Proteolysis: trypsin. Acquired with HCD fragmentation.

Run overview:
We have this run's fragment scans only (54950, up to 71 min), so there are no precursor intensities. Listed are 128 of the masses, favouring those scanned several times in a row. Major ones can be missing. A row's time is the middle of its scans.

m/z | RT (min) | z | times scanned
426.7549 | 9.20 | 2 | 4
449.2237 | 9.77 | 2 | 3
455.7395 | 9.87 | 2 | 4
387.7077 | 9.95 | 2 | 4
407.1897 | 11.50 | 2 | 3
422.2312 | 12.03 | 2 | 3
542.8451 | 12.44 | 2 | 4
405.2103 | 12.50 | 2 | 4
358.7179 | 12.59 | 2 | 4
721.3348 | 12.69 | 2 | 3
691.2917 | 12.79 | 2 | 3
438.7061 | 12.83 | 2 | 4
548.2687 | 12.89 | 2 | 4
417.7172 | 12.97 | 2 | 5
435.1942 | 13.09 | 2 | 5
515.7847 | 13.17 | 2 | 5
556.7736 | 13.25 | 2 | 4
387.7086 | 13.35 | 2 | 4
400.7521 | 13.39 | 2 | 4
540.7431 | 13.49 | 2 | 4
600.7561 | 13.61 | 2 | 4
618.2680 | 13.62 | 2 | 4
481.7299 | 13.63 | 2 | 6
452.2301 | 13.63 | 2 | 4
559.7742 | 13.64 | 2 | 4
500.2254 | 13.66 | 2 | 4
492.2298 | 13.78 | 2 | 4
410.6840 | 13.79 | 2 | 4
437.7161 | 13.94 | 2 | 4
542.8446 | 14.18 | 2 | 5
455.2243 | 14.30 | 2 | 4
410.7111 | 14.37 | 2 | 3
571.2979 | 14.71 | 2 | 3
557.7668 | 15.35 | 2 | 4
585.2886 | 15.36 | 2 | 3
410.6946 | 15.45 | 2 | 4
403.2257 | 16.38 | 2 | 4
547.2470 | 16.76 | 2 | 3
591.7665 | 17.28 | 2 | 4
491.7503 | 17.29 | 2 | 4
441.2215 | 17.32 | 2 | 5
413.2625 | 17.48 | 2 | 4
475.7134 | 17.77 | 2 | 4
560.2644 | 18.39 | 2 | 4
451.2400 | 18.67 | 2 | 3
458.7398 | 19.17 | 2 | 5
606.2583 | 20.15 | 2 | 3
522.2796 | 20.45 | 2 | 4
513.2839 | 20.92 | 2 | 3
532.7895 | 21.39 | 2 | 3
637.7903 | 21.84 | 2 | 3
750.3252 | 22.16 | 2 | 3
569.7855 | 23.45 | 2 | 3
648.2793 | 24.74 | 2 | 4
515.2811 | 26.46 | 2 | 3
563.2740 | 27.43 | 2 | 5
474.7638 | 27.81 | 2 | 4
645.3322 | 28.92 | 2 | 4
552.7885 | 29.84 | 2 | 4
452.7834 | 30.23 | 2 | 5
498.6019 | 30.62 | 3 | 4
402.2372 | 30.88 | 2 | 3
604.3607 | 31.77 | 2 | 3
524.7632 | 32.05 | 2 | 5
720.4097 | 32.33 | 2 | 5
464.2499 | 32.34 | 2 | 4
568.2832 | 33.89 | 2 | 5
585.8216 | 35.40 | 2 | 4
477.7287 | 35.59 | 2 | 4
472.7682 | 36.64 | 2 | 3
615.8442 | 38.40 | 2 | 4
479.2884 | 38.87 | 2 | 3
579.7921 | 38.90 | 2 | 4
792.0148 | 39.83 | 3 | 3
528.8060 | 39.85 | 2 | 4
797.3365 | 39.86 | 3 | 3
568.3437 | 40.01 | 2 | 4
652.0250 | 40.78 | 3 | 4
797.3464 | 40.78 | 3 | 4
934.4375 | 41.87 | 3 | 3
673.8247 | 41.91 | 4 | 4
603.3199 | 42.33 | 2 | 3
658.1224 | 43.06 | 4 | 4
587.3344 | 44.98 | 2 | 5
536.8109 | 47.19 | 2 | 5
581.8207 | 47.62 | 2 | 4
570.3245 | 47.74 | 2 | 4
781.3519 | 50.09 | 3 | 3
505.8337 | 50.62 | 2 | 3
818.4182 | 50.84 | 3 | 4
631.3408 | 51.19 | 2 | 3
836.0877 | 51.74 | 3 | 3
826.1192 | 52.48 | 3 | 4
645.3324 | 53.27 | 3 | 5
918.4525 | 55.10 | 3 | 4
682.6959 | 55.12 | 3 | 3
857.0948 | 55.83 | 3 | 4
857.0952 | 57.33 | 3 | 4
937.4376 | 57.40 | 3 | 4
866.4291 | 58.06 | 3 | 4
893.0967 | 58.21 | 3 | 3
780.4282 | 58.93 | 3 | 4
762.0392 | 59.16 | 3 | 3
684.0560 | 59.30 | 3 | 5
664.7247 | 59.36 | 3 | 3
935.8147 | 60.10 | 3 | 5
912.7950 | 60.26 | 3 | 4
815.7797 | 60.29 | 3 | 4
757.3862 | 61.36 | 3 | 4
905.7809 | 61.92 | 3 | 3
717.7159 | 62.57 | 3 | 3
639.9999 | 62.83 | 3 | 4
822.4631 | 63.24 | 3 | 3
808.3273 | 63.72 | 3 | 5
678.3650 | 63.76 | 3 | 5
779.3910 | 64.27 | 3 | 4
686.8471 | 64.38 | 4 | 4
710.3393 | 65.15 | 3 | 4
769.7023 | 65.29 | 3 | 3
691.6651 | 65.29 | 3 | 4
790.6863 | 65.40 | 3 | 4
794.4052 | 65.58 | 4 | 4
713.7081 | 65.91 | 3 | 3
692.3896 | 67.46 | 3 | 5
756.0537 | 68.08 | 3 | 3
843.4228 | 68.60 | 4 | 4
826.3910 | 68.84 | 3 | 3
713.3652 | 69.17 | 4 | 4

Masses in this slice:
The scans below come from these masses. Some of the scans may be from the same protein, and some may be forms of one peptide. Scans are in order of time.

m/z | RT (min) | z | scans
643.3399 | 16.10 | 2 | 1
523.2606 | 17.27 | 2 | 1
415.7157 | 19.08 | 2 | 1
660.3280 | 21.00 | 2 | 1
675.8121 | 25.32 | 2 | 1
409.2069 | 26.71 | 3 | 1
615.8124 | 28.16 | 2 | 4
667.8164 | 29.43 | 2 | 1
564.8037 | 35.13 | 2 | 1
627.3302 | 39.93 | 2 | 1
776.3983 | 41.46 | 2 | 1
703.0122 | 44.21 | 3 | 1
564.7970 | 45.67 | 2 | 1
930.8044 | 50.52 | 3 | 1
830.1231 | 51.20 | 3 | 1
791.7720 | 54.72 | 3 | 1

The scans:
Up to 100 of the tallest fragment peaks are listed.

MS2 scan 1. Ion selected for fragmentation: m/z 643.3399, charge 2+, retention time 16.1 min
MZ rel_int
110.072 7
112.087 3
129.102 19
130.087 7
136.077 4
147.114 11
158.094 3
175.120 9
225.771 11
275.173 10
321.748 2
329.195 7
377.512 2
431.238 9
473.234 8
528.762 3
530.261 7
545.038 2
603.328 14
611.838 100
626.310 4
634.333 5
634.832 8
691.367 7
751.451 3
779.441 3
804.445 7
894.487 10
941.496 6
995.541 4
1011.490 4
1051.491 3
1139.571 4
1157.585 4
Fragment annotation: 147.11 y1 +K, 275.17 y3 +GA, 691.37 y7, 804.45 y8 +L, 941.50 y9 +H, 528.76 y10(2+) +D, 1157.59 y11 +T, 1139.57 b11, 129.10 y1-H2O, 130.09 y1-NH3, 1051.49 b10-NH3, 634.33 precursor-H2O(2+), 634.83 precursor-NH3(2+), 110.07 imm(H)
What it could be:
1) KTDHLTSLDGAK (almost certain, 98%)

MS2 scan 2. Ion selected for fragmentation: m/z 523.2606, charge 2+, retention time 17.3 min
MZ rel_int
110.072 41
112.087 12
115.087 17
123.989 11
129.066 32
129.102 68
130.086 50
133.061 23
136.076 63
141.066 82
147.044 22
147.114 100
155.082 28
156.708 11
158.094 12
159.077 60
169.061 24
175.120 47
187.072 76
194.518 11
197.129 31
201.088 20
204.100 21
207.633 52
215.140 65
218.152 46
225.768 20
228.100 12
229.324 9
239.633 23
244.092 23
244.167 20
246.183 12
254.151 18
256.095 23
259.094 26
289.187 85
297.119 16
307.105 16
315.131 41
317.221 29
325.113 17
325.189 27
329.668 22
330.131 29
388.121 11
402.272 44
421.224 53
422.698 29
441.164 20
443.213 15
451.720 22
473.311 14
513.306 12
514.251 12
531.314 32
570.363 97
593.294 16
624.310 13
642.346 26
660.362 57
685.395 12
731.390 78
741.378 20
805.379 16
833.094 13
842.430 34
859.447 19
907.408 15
Fragment annotation: 147.11 y1 +K, 218.15 y2 +A, 289.19 y3 +A, 402.27 y4 +I, 531.31 y5 +E, 660.36 y6 +E, 731.39 y7 +A, 859.45 y8 +Q, 187.07 b2 +AD, 315.13 b3 +Q, 129.10 y1-H2O, 130.09 y1-NH3, 513.31 y5-H2O, 642.35 y6-H2O, 842.43 y8-NH3, 421.22 y8-H2O(2+), 169.06 b2-H2O, 297.12 b3-H2O, 159.08 a2, 514.25 precursor-H2O(2+), 330.13 internal AEE, 443.21 internal AEEI
What it could be:
1) ADQAEEIAAK (almost certain, 99%)

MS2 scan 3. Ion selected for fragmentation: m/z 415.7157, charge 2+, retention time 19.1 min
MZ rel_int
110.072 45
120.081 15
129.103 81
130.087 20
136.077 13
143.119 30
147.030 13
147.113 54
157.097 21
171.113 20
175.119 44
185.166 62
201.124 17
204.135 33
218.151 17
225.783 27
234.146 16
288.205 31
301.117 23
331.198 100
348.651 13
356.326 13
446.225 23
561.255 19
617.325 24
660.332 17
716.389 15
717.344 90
Fragment annotation: 147.11 y1 +K, 234.15 y2 +S, 331.20 y3 +P, 446.23 y4 +D, 561.26 y5 +D, 717.34 y7 +GV, 171.11 b2 +LG, 129.10 y1-H2O, 130.09 y1-NH3, 143.12 a2, 157.10 internal GV
What it could be:
1) LGVDDPSK (almost certain, 99%)

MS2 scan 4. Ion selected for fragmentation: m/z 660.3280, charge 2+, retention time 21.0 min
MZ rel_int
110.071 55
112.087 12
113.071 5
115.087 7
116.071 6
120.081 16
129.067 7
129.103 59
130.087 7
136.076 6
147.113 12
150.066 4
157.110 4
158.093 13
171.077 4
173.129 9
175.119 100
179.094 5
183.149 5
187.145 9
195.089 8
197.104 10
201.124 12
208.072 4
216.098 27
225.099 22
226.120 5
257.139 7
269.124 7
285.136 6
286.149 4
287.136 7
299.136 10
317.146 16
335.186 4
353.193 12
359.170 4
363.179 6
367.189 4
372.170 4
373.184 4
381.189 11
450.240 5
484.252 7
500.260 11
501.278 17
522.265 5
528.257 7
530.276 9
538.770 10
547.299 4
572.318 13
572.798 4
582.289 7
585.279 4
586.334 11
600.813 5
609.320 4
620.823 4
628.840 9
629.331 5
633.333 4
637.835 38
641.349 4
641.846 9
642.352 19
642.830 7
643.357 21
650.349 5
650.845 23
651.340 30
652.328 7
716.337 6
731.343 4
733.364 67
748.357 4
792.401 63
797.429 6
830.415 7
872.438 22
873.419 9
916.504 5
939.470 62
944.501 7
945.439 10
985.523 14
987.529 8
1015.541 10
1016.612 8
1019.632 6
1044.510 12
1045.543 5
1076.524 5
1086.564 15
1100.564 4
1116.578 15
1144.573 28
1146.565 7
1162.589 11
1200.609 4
Fragment annotation: 175.12 y1 +R, 501.28 y5, 572.32 y6 +A, 792.40 y8 +GY, 939.47 y9 +F, 1076.52 y10 +H, 538.77 y10(2+), 582.29 y11(2+) +S, 381.19 b4, 528.26 b5 +F, 585.28 b6 +G, 157.11 y1-H2O, 158.09 y1-NH3, 484.25 y5-NH3, 226.12 b3-H2O, 363.18 b4-H2O, 129.10 a2, 353.19 a4, 500.26 a5, 372.17 internal SHF, 110.07 imm(H), 112.09 imm(R-NH3), 120.08 imm(F), 136.08 imm(Y)
What it could be:
1) GVSHFGYAPGTAR (almost certain, 99%)

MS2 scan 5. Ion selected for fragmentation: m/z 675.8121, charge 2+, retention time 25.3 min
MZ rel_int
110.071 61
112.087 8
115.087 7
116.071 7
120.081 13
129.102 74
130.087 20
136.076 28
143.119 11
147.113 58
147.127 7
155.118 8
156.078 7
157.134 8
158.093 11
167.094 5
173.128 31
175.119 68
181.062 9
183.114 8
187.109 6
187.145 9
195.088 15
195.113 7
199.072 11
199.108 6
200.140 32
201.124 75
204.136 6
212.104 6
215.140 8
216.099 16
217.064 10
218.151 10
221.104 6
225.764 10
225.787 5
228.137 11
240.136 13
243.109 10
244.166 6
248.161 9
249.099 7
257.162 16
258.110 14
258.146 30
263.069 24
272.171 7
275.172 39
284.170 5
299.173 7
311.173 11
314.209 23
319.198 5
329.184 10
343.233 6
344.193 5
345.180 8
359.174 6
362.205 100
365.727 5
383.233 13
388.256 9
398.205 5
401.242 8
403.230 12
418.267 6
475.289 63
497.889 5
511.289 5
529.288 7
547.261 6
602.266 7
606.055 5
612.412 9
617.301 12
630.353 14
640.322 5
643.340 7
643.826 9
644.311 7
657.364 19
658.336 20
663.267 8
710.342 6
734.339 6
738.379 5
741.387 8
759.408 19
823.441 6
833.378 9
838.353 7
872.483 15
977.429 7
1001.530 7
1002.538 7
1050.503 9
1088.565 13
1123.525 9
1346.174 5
Fragment annotation: 147.11 y1 +K, 218.15 y2 +A, 275.17 y3 +G, 388.26 y4 +I, 630.35 y6 +NQ, 759.41 y7 +E, 872.48 y8 +L, 1001.53 y9 +E, 1088.57 y10 +S, 263.07 b2 +M[Oxidation]D, 129.10 y1-H2O, 130.09 y1-NH3, 200.14 y2-H2O, 201.12 y2-NH3, 257.16 y3-H2O, 258.15 y3-NH3, 741.39 y7-H2O, 199.07 b2-CH4SO, 299.17 internal QIG, 1002.54 y9 iso1
What it could be:
1) M[Oxidation]DSELENQIGAK (almost certain, 99%)

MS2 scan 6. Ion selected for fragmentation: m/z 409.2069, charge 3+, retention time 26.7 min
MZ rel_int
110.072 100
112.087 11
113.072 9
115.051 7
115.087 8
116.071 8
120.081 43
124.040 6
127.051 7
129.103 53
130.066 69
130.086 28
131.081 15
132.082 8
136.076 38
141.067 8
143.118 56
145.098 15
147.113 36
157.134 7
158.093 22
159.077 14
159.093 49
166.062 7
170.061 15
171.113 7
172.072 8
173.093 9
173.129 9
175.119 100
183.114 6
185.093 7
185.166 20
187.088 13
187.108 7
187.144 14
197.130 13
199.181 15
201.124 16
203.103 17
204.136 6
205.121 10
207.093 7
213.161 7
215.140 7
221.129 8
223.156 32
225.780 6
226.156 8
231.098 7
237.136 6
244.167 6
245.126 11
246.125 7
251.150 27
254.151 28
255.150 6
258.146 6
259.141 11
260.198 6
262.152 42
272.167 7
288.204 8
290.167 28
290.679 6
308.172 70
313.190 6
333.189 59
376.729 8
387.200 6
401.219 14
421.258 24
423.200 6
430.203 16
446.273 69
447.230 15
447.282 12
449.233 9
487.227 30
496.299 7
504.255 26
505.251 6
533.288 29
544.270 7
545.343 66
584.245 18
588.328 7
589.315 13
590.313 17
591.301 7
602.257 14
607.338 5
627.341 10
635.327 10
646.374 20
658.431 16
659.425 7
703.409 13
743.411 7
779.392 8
Fragment annotation: 175.12 y1 +R, 262.15 y2 +S, 333.19 y3 +A, 447.23 y4 +N, 504.26 y5 +G, 171.11 b2 +GI, 308.17 b3 +H, 421.26 b4 +I, 607.34 b5 +W, 779.39 b7 +DG, 158.09 y1-NH3, 245.13 y2-NH3, 430.20 y4-NH3, 487.23 y5-NH3, 602.26 y6-NH3, 143.12 a2, 110.07 imm(H), 112.09 imm(R-NH3), 159.09 imm(W)
What it could be:
1) GIHIWDGNASR (almost certain, 99%)

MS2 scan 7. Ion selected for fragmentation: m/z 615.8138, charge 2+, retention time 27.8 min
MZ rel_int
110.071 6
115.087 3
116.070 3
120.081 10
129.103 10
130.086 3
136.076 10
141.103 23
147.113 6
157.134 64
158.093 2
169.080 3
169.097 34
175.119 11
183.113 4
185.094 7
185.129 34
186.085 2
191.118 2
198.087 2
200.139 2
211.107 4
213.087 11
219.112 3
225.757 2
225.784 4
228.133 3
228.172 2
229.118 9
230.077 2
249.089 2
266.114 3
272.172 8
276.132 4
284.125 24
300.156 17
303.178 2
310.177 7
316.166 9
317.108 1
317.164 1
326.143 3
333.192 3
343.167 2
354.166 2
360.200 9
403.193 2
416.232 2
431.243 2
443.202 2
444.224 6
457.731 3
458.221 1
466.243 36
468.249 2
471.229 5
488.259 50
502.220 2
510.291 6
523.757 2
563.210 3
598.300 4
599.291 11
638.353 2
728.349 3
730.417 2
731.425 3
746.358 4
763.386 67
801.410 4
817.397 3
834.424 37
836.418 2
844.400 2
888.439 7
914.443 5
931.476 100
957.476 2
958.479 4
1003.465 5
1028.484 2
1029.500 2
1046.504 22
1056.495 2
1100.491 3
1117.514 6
Fragment annotation: 175.12 y1 +R, 303.18 y2 +Q, 360.20 y3 +G, 488.26 y5 +GA, 763.39 y7 +FQ, 834.42 y8 +A, 931.48 y9 +P, 466.24 y9(2+), 1046.50 y10 +D, 523.76 y10(2+), 185.13 b2 +AL, 300.16 b3 +D, 468.25 b5 +PA, 158.09 y1-NH3, 471.23 y5-NH3, 599.29 y6-NH3, 746.36 y7-NH3, 817.40 y8-NH3, 914.44 y9-NH3, 457.73 y9-NH3(2+), 1028.48 y10-H2O, 157.13 a2, 141.10 internal PA-CO, 169.10 internal PA, 185.09 internal DP-CO, 191.12 internal AF-CO, 213.09 internal DP, 219.11 internal AF, 229.12 internal LD, 276.13 internal FQ, 284.13 internal DPA, 316.17 internal PAF, 444.22 internal PAFQ, 120.08 imm(F)
What it could be:
1) ALDPAFQGAGQR (almost certain, 99%)

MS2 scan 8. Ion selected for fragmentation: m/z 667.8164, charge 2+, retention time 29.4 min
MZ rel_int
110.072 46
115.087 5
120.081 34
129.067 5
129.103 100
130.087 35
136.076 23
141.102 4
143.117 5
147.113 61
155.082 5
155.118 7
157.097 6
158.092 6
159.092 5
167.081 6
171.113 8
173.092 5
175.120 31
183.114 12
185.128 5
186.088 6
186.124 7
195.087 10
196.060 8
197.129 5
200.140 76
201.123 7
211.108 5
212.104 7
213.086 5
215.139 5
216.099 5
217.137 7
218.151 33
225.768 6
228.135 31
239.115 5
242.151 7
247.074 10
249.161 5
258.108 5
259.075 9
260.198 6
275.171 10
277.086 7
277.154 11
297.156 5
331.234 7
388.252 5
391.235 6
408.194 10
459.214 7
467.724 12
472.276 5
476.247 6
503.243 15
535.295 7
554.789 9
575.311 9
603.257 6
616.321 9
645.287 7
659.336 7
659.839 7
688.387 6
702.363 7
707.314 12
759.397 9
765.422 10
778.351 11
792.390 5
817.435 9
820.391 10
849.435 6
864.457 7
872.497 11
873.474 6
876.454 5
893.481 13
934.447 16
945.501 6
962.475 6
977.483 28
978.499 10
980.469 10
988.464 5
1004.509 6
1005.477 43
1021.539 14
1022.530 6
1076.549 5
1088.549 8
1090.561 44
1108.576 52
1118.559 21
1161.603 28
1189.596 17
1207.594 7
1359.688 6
Relative to scan 5, this peptide measures about 15.99 Da lighter. The peaks in common include scan 5's y1, y2, y3, y4, y7, y8 and y10. Moved by the same mass: that scan's b2 to 247.07.
Fragment annotation: 147.11 y1 +K, 218.15 y2 +A, 275.17 y3 +G, 388.25 y4 +I, 759.40 y7 +ENQ, 872.50 y8 +L, 1088.55 y10 +SE, 247.07 b2 +MD, 129.10 y1-H2O, 130.09 y1-NH3, 200.14 y2-H2O, 201.12 y2-NH3
What it could be:
1) MDSELENQIGAK (highly likely, 90%)

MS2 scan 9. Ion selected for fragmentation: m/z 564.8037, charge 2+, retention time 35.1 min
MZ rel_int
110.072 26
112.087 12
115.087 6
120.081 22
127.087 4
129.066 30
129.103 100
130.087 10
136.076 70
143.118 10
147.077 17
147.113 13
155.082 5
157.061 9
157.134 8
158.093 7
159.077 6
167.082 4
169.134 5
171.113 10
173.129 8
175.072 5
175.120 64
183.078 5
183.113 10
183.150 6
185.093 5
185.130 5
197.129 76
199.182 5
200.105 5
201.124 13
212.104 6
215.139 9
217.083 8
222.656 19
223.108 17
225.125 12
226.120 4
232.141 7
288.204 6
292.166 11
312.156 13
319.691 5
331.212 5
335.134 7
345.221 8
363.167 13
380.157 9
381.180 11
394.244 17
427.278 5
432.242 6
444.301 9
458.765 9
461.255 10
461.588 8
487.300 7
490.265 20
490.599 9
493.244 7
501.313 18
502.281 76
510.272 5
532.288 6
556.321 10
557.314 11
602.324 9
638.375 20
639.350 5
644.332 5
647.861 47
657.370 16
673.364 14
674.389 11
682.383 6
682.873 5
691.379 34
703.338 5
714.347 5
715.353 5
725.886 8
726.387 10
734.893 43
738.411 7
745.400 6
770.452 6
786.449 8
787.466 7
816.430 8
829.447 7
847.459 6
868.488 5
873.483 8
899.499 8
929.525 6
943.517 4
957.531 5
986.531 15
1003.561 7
Fragment annotation: 175.12 y1 +R, 232.14 y2 +G, 487.30 y5 +AAL, 602.32 y6 +D, 673.36 y7 +A, 786.45 y8 +L, 873.48 y9 +S, 159.08 b2 +TG, 158.09 y1-NH3, 112.09 imm(R-NH3)
What it could be:
1) TGPSLADAALGR (highly likely, 90%)

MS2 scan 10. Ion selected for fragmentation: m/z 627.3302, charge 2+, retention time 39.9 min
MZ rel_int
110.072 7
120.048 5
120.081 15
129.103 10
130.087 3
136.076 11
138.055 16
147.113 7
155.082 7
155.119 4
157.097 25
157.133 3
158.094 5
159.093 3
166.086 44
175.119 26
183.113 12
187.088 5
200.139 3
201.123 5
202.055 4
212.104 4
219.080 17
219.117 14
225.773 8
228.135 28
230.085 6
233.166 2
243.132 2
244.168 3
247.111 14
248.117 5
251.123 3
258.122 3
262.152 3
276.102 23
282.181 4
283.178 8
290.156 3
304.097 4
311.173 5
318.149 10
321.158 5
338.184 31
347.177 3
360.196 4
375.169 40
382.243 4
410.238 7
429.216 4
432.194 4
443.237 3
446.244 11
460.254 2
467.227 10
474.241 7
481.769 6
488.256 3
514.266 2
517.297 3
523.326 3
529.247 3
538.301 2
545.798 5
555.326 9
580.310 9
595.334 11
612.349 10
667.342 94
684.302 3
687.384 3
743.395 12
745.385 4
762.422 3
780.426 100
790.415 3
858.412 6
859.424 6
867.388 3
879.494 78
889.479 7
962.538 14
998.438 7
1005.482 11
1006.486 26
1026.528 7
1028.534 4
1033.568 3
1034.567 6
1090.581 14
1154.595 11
Fragment annotation: 175.12 y1 +R, 338.18 y2 +Y, 467.23 y3 +E, 580.31 y4 +L, 667.34 y5 +S, 780.43 y6 +I, 879.49 y7 +V, 1026.53 y8 +M[Oxidation], 1154.60 y10 +GA, 157.10 b2 +VG, 228.14 b3 +A, 375.17 b4 +M[Oxidation], 474.24 b5 +V, 158.09 y1-NH3, 321.16 y2-NH3, 762.42 y6-H2O, 962.54 y8-CH4SO, 1033.57 y9-CH4SO, 311.17 b4-CH4SO, 410.24 b5-CH4SO, 523.33 b6-CH4SO, 129.10 a2, 200.14 a3, 347.18 a4, 446.24 a5, 595.33 precursor-CH4SO(2+), 183.11 internal IS-H2O, 201.12 internal IS, 219.08 internal AM[Oxidation], 243.13 internal LE, 276.10 internal GAM[Oxidation], 318.15 internal AM[Oxidation]V, 360.20 internal M[Oxidation]VI, 136.08 imm(Y)
What it could be:
1) VGAM[Oxidation]VISLEYR (almost certain, 99%)
Likely interfering peptide: VM[Oxidation]FDMGPPVSR (2+), giving 247.11 b2, 262.15 y2, 555.33 y5, 612.35 y6, 858.41 y8, 1005.48 y9

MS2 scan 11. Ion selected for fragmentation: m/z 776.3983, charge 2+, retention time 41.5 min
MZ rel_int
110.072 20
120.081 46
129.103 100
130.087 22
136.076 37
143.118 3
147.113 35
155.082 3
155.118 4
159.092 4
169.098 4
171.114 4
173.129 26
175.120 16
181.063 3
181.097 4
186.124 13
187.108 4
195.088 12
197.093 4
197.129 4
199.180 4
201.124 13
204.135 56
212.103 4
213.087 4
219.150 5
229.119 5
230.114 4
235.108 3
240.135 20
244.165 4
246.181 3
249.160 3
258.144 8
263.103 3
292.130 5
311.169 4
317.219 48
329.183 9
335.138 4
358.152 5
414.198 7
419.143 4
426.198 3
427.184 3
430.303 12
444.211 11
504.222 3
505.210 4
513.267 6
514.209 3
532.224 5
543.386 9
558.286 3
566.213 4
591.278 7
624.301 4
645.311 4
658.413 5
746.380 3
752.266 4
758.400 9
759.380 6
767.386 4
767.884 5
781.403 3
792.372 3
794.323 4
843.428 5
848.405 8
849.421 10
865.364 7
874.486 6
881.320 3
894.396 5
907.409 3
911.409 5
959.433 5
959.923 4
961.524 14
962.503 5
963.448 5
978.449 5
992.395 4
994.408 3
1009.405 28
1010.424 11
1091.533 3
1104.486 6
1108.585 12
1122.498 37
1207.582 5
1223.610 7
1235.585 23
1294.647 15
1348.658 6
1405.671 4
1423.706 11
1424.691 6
Fragment annotation: 147.11 y1 +K, 204.14 y2 +G, 317.22 y3 +L, 430.30 y4 +I, 543.39 y5 +L, 658.41 y6 +D, 874.49 y8 +TD, 961.52 y9 +S, 1108.59 y10 +F, 1223.61 y11 +D, 1294.65 y12 +A, 1423.71 y13 +E, 258.14 b2 +KE, 329.18 b3 +A, 444.21 b4 +D, 591.28 b5 +F, 894.40 b8 +STD, 1009.41 b9 +D, 505.21 b9(2+), 1122.50 b10 +L, 1235.59 b11 +I, 1348.66 b12 +L, 1405.67 b13 +G, 129.10 y1-H2O, 130.09 y1-NH3, 186.12 y2-H2O, 187.11 y2-NH3, 240.14 b2-H2O, 311.17 b3-H2O, 426.20 b4-H2O, 427.18 b4-NH3, 992.40 b9-NH3, 1104.49 b10-H2O, 1207.58 a11, 767.39 precursor-H2O(2+), 767.88 precursor-NH3(2+), 143.12 internal LG-CO, 171.11 internal LG, 201.12 internal DL-CO, 229.12 internal DL, 235.11 internal FS, 263.10 internal DF, 419.14 internal STDD, 120.08 imm(F)
What it could be:
1) KEADFSTDDLILGK (almost certain, 99%)

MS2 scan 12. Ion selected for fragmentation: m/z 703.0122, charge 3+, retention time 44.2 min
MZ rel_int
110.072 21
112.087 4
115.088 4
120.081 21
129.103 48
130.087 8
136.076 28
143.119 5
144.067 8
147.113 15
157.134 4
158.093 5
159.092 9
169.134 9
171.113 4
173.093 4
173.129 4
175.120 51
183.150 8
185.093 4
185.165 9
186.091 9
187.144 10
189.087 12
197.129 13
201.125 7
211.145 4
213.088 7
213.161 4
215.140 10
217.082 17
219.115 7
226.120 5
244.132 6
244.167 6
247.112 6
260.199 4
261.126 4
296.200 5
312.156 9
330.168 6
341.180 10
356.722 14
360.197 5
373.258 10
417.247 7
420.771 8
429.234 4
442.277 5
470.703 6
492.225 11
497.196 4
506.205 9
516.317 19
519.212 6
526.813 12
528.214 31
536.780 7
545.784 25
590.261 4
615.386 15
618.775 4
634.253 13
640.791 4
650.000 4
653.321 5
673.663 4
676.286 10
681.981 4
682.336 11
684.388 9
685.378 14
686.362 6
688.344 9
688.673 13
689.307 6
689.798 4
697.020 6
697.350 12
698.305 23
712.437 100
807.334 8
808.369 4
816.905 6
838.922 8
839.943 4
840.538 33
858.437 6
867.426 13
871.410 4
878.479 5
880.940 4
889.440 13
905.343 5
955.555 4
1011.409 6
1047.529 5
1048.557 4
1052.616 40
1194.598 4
Fragment annotation: 175.12 y1 +R, 417.25 y3 +LE, 516.32 y4 +V, 615.39 y5 +V, 712.44 y6 +P, 356.72 y6(2+), 840.54 y7 +K, 420.77 y7(2+), 955.56 y8 +D, 1052.62 y9 +P, 526.81 y9(2+), 838.92 y15(2+), 889.44 y16(2+) +T, 217.08 b2 +DT, 330.17 b3 +I, 698.31 b13(2+), 158.09 y1-NH3, 686.36 y12-H2O(2+), 312.16 b3-H2O, 689.31 b13-H2O(2+), 689.80 b13-NH3(2+), 189.09 a2, 697.02 precursor-H2O(3+), 697.35 precursor-NH3(3+), 169.13 internal PV-CO, 185.09 internal PD-CO, 185.17 internal VL-CO, 187.14 internal TI-CO, 197.13 internal PV, 213.09 internal PD, 213.16 internal VL, 215.14 internal TI, 244.13 internal DK, 296.20 internal PVV, 112.09 imm(R-NH3)
What it could be:
1) DTITGETLADPDKPVVLER, carrying a calcium ion in place of two protons (+37.947 Da) at an undetermined site (highly likely, 90%)

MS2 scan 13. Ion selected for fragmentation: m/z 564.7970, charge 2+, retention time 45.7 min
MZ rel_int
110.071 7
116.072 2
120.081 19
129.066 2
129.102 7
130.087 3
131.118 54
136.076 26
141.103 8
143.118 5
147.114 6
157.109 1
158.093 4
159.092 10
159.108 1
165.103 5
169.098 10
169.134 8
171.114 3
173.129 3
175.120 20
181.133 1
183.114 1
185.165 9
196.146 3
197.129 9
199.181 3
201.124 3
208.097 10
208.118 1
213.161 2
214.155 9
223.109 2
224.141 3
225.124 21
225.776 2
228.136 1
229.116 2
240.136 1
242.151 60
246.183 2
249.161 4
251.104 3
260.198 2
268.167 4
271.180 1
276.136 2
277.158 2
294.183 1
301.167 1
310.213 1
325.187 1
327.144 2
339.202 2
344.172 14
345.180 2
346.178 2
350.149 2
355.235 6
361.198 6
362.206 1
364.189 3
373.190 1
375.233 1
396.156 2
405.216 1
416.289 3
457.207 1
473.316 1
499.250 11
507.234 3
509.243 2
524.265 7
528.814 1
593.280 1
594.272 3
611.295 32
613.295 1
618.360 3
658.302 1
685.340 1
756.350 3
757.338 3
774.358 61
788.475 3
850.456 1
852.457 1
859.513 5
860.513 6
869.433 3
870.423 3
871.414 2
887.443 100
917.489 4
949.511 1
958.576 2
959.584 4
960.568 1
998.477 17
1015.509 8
Fragment annotation: 175.12 y1 +R, 361.20 y2 +W, 524.27 y3 +Y, 611.30 y4 +S, 774.36 y5 +Y, 887.44 y6 +L, 1015.51 y7 +Q, 242.15 b2 +LQ, 355.24 b3 +L, 157.11 y1-H2O, 158.09 y1-NH3, 344.17 y2-NH3, 507.23 y3-NH3, 593.28 y4-H2O, 594.27 y4-NH3, 756.35 y5-H2O, 757.34 y5-NH3, 869.43 y6-H2O, 870.42 y6-NH3, 998.48 y7-NH3, 499.25 y7-H2O(2+), 224.14 b2-H2O, 225.12 b2-NH3, 214.16 a2, 223.11 internal YS-CO, 249.16 internal LY-CO, 251.10 internal YS, 277.16 internal LY, 346.18 internal LYS-H2O, 350.15 internal YW, 364.19 internal LYS, 405.22 internal QLY, 136.08 imm(Y), 159.09 imm(W)
What it could be:
1) LQLYSYWR (almost certain, 99%)

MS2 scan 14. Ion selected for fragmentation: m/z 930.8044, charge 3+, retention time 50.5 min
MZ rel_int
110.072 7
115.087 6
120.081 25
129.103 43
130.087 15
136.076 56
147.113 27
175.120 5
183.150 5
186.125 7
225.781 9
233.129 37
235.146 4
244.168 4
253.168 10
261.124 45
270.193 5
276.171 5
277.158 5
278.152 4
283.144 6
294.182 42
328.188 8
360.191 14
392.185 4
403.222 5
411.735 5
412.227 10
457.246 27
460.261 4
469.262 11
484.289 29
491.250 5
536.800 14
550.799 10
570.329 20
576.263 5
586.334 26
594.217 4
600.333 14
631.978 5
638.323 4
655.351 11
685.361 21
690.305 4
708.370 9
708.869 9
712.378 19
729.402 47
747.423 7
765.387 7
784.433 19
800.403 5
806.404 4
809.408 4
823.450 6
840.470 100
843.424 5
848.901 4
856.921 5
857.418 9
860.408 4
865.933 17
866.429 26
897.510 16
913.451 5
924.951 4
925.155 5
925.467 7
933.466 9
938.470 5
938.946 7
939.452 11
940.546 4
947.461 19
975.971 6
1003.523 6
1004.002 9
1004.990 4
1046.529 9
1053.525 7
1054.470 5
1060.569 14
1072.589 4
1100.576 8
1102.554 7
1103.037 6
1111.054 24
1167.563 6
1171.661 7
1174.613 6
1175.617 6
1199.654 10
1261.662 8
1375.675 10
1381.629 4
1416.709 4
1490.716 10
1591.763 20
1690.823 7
Fragment annotation: 147.11 y1 +K, 294.18 y2 +F, 457.25 y3 +Y, 570.33 y4 +L, 685.36 y5 +D, 784.43 y6 +V, 897.51 y7 +I, 1060.57 y8 +Y, 1174.61 y9 +N, 1261.66 y10 +S, 1375.68 y11 +N, 1490.72 y12 +D, 1591.76 y13 +T, 1690.82 y14 +V, 975.97 y16(2+) +PY, 270.19 b2 +LR, 484.29 b4 +VD, 655.35 b6 +GN, 712.38 b7 +G, 840.47 b8 +K, 469.26 b9(2+) +P, 1100.58 b10 +Y, 550.80 b10(2+), 1199.65 b11 +V, 600.33 b11(2+), 708.37 b13(2+) +TD, 765.39 b14(2+) +N, 865.93 b16(2+) +SN, 947.46 b17(2+) +Y, 1004.00 b18(2+) +I, 1053.53 b19(2+) +V, 1111.05 b20(2+) +D, 129.10 y1-H2O, 130.09 y1-NH3, 276.17 y2-H2O, 277.16 y2-NH3, 253.17 b2-NH3, 638.32 b6-NH3, 823.45 b8-NH3, 411.74 b8-H2O(2+), 412.23 b8-NH3(2+), 460.26 b9-H2O(2+), 800.40 b15-NH3(2+), 856.92 b16-H2O(2+), 857.42 b16-NH3(2+), 938.47 b17-H2O(2+), 938.95 b17-NH3(2+), 1102.55 b20-NH3(2+), 1072.59 a10, 1171.66 a11, 186.13 internal GK, 233.13 internal PY-CO, 261.12 internal PY, 328.19 internal IVD, 360.19 internal PYV, 392.19 internal DLY, 491.25 internal YIVD, 576.26 internal PYVTD, 120.08 imm(F), 136.08 imm(Y), 708.87 b13(2+) iso1, 866.43 b16(2+) iso1, 939.45 b17-NH3(2+) iso1, 1175.62 y9 iso1
What it could be:
1) LRVDGNGKPYVTDNSNYIVDLYFK (almost certain, 99%)

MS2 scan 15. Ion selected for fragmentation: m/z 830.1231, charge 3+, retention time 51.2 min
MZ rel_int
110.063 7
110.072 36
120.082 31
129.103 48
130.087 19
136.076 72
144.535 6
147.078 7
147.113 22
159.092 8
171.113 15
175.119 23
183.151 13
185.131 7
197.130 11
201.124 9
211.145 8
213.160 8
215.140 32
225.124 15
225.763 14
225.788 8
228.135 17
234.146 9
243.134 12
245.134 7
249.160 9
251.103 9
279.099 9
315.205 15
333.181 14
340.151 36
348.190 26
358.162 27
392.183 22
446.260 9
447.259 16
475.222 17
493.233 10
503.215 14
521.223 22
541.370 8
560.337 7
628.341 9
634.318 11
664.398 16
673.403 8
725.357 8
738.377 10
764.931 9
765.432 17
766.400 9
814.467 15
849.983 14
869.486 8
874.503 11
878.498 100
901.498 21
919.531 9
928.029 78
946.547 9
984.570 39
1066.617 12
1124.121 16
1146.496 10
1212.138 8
Fragment annotation: 147.11 y1 +K, 234.15 y2 +S, 348.19 y4 +GG, 447.26 y5 +V, 560.34 y6 +I, 946.55 y10, 664.40 y13(2+) +PKR, 764.93 y15(2+) +SN, 814.47 y16(2+) +V, 849.98 y17(2+) +A, 878.50 y18(2+) +G, 928.03 y19(2+) +V, 984.57 y20(2+) +L, 243.13 b2 +EL, 358.16 b3 +D, 521.22 b4 +Y, 634.32 b5 +L, 129.10 y1-H2O, 130.09 y1-NH3, 869.49 y18-H2O(2+), 919.53 y19-NH3(2+), 225.12 b2-H2O, 340.15 b3-H2O, 503.22 b4-H2O, 215.14 a2, 493.23 a4, 171.11 internal AV, 185.13 internal AI, 213.16 internal LV, 228.14 internal VGA, 251.10 internal DY-CO, 279.10 internal DY, 392.18 internal LDY, 120.08 imm(F), 136.08 imm(Y), 765.43 y15(2+) iso1
What it could be:
1) ELDYLVGAVSNPKRPFAAIVGGSK (almost certain, 99%)

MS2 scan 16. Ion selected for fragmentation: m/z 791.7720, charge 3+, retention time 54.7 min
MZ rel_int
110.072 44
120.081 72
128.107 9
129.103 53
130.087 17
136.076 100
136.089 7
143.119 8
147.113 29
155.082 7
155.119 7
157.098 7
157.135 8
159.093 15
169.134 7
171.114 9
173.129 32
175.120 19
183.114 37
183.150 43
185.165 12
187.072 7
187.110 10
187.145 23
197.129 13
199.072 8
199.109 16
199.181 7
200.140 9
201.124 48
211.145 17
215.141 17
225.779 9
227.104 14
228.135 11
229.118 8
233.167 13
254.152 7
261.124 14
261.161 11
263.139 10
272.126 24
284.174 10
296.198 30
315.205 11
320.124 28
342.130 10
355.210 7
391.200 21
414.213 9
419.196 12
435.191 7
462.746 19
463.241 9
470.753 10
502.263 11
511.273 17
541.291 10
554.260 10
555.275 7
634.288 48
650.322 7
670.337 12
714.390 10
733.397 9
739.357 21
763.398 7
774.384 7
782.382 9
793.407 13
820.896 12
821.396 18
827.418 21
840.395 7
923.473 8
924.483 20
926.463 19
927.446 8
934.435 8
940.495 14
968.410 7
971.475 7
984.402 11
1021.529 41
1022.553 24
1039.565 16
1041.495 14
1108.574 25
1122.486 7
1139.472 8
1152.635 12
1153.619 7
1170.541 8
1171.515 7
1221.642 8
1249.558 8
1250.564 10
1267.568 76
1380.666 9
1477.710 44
Fragment annotation: 175.12 y1 +R, 502.26 y4 +EPT, 924.48 y8, 462.75 y8(2+), 1021.53 y9 +P, 511.27 y9(2+), 1108.57 y10 +S, 1221.64 y11 +I, 827.42 b7, 414.21 b7(2+), 940.50 b8 +I, 470.75 b8(2+), 1039.57 b9 +V, 1152.64 b10 +L, 355.21 y3-H2O, 923.47 b8-NH3, 1022.55 b9-NH3, 159.09 imm(W)
What it could be:
1) GRWPTTQIVLISPPPIDEPTR (highly likely, 90%)

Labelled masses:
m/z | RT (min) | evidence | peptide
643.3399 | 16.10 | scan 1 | KTDHLTSLDGAK
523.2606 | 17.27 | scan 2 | ADQAEEIAAK
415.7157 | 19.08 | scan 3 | LGVDDPSK
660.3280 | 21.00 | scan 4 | GVSHFGYAPGTAR
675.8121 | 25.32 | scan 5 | M[Oxidation]DSELENQIGAK
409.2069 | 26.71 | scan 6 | GIHIWDGNASR
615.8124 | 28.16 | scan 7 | ALDPAFQGAGQR
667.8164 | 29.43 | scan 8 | MDSELENQIGAK
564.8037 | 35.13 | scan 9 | TGPSLADAALGR
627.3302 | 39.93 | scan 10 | VGAM[Oxidation]VISLEYR
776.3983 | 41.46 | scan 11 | KEADFSTDDLILGK
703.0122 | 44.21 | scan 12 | DTITGETLADPDKPVVLER plus a calcium ion in place of two protons (+37.947 Da), site not determined
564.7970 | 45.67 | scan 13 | LQLYSYWR
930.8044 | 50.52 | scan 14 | LRVDGNGKPYVTDNSNYIVDLYFK
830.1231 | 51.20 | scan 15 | ELDYLVGAVSNPKRPFAAIVGGSK
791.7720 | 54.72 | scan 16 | GRWPTTQIVLISPPPIDEPTR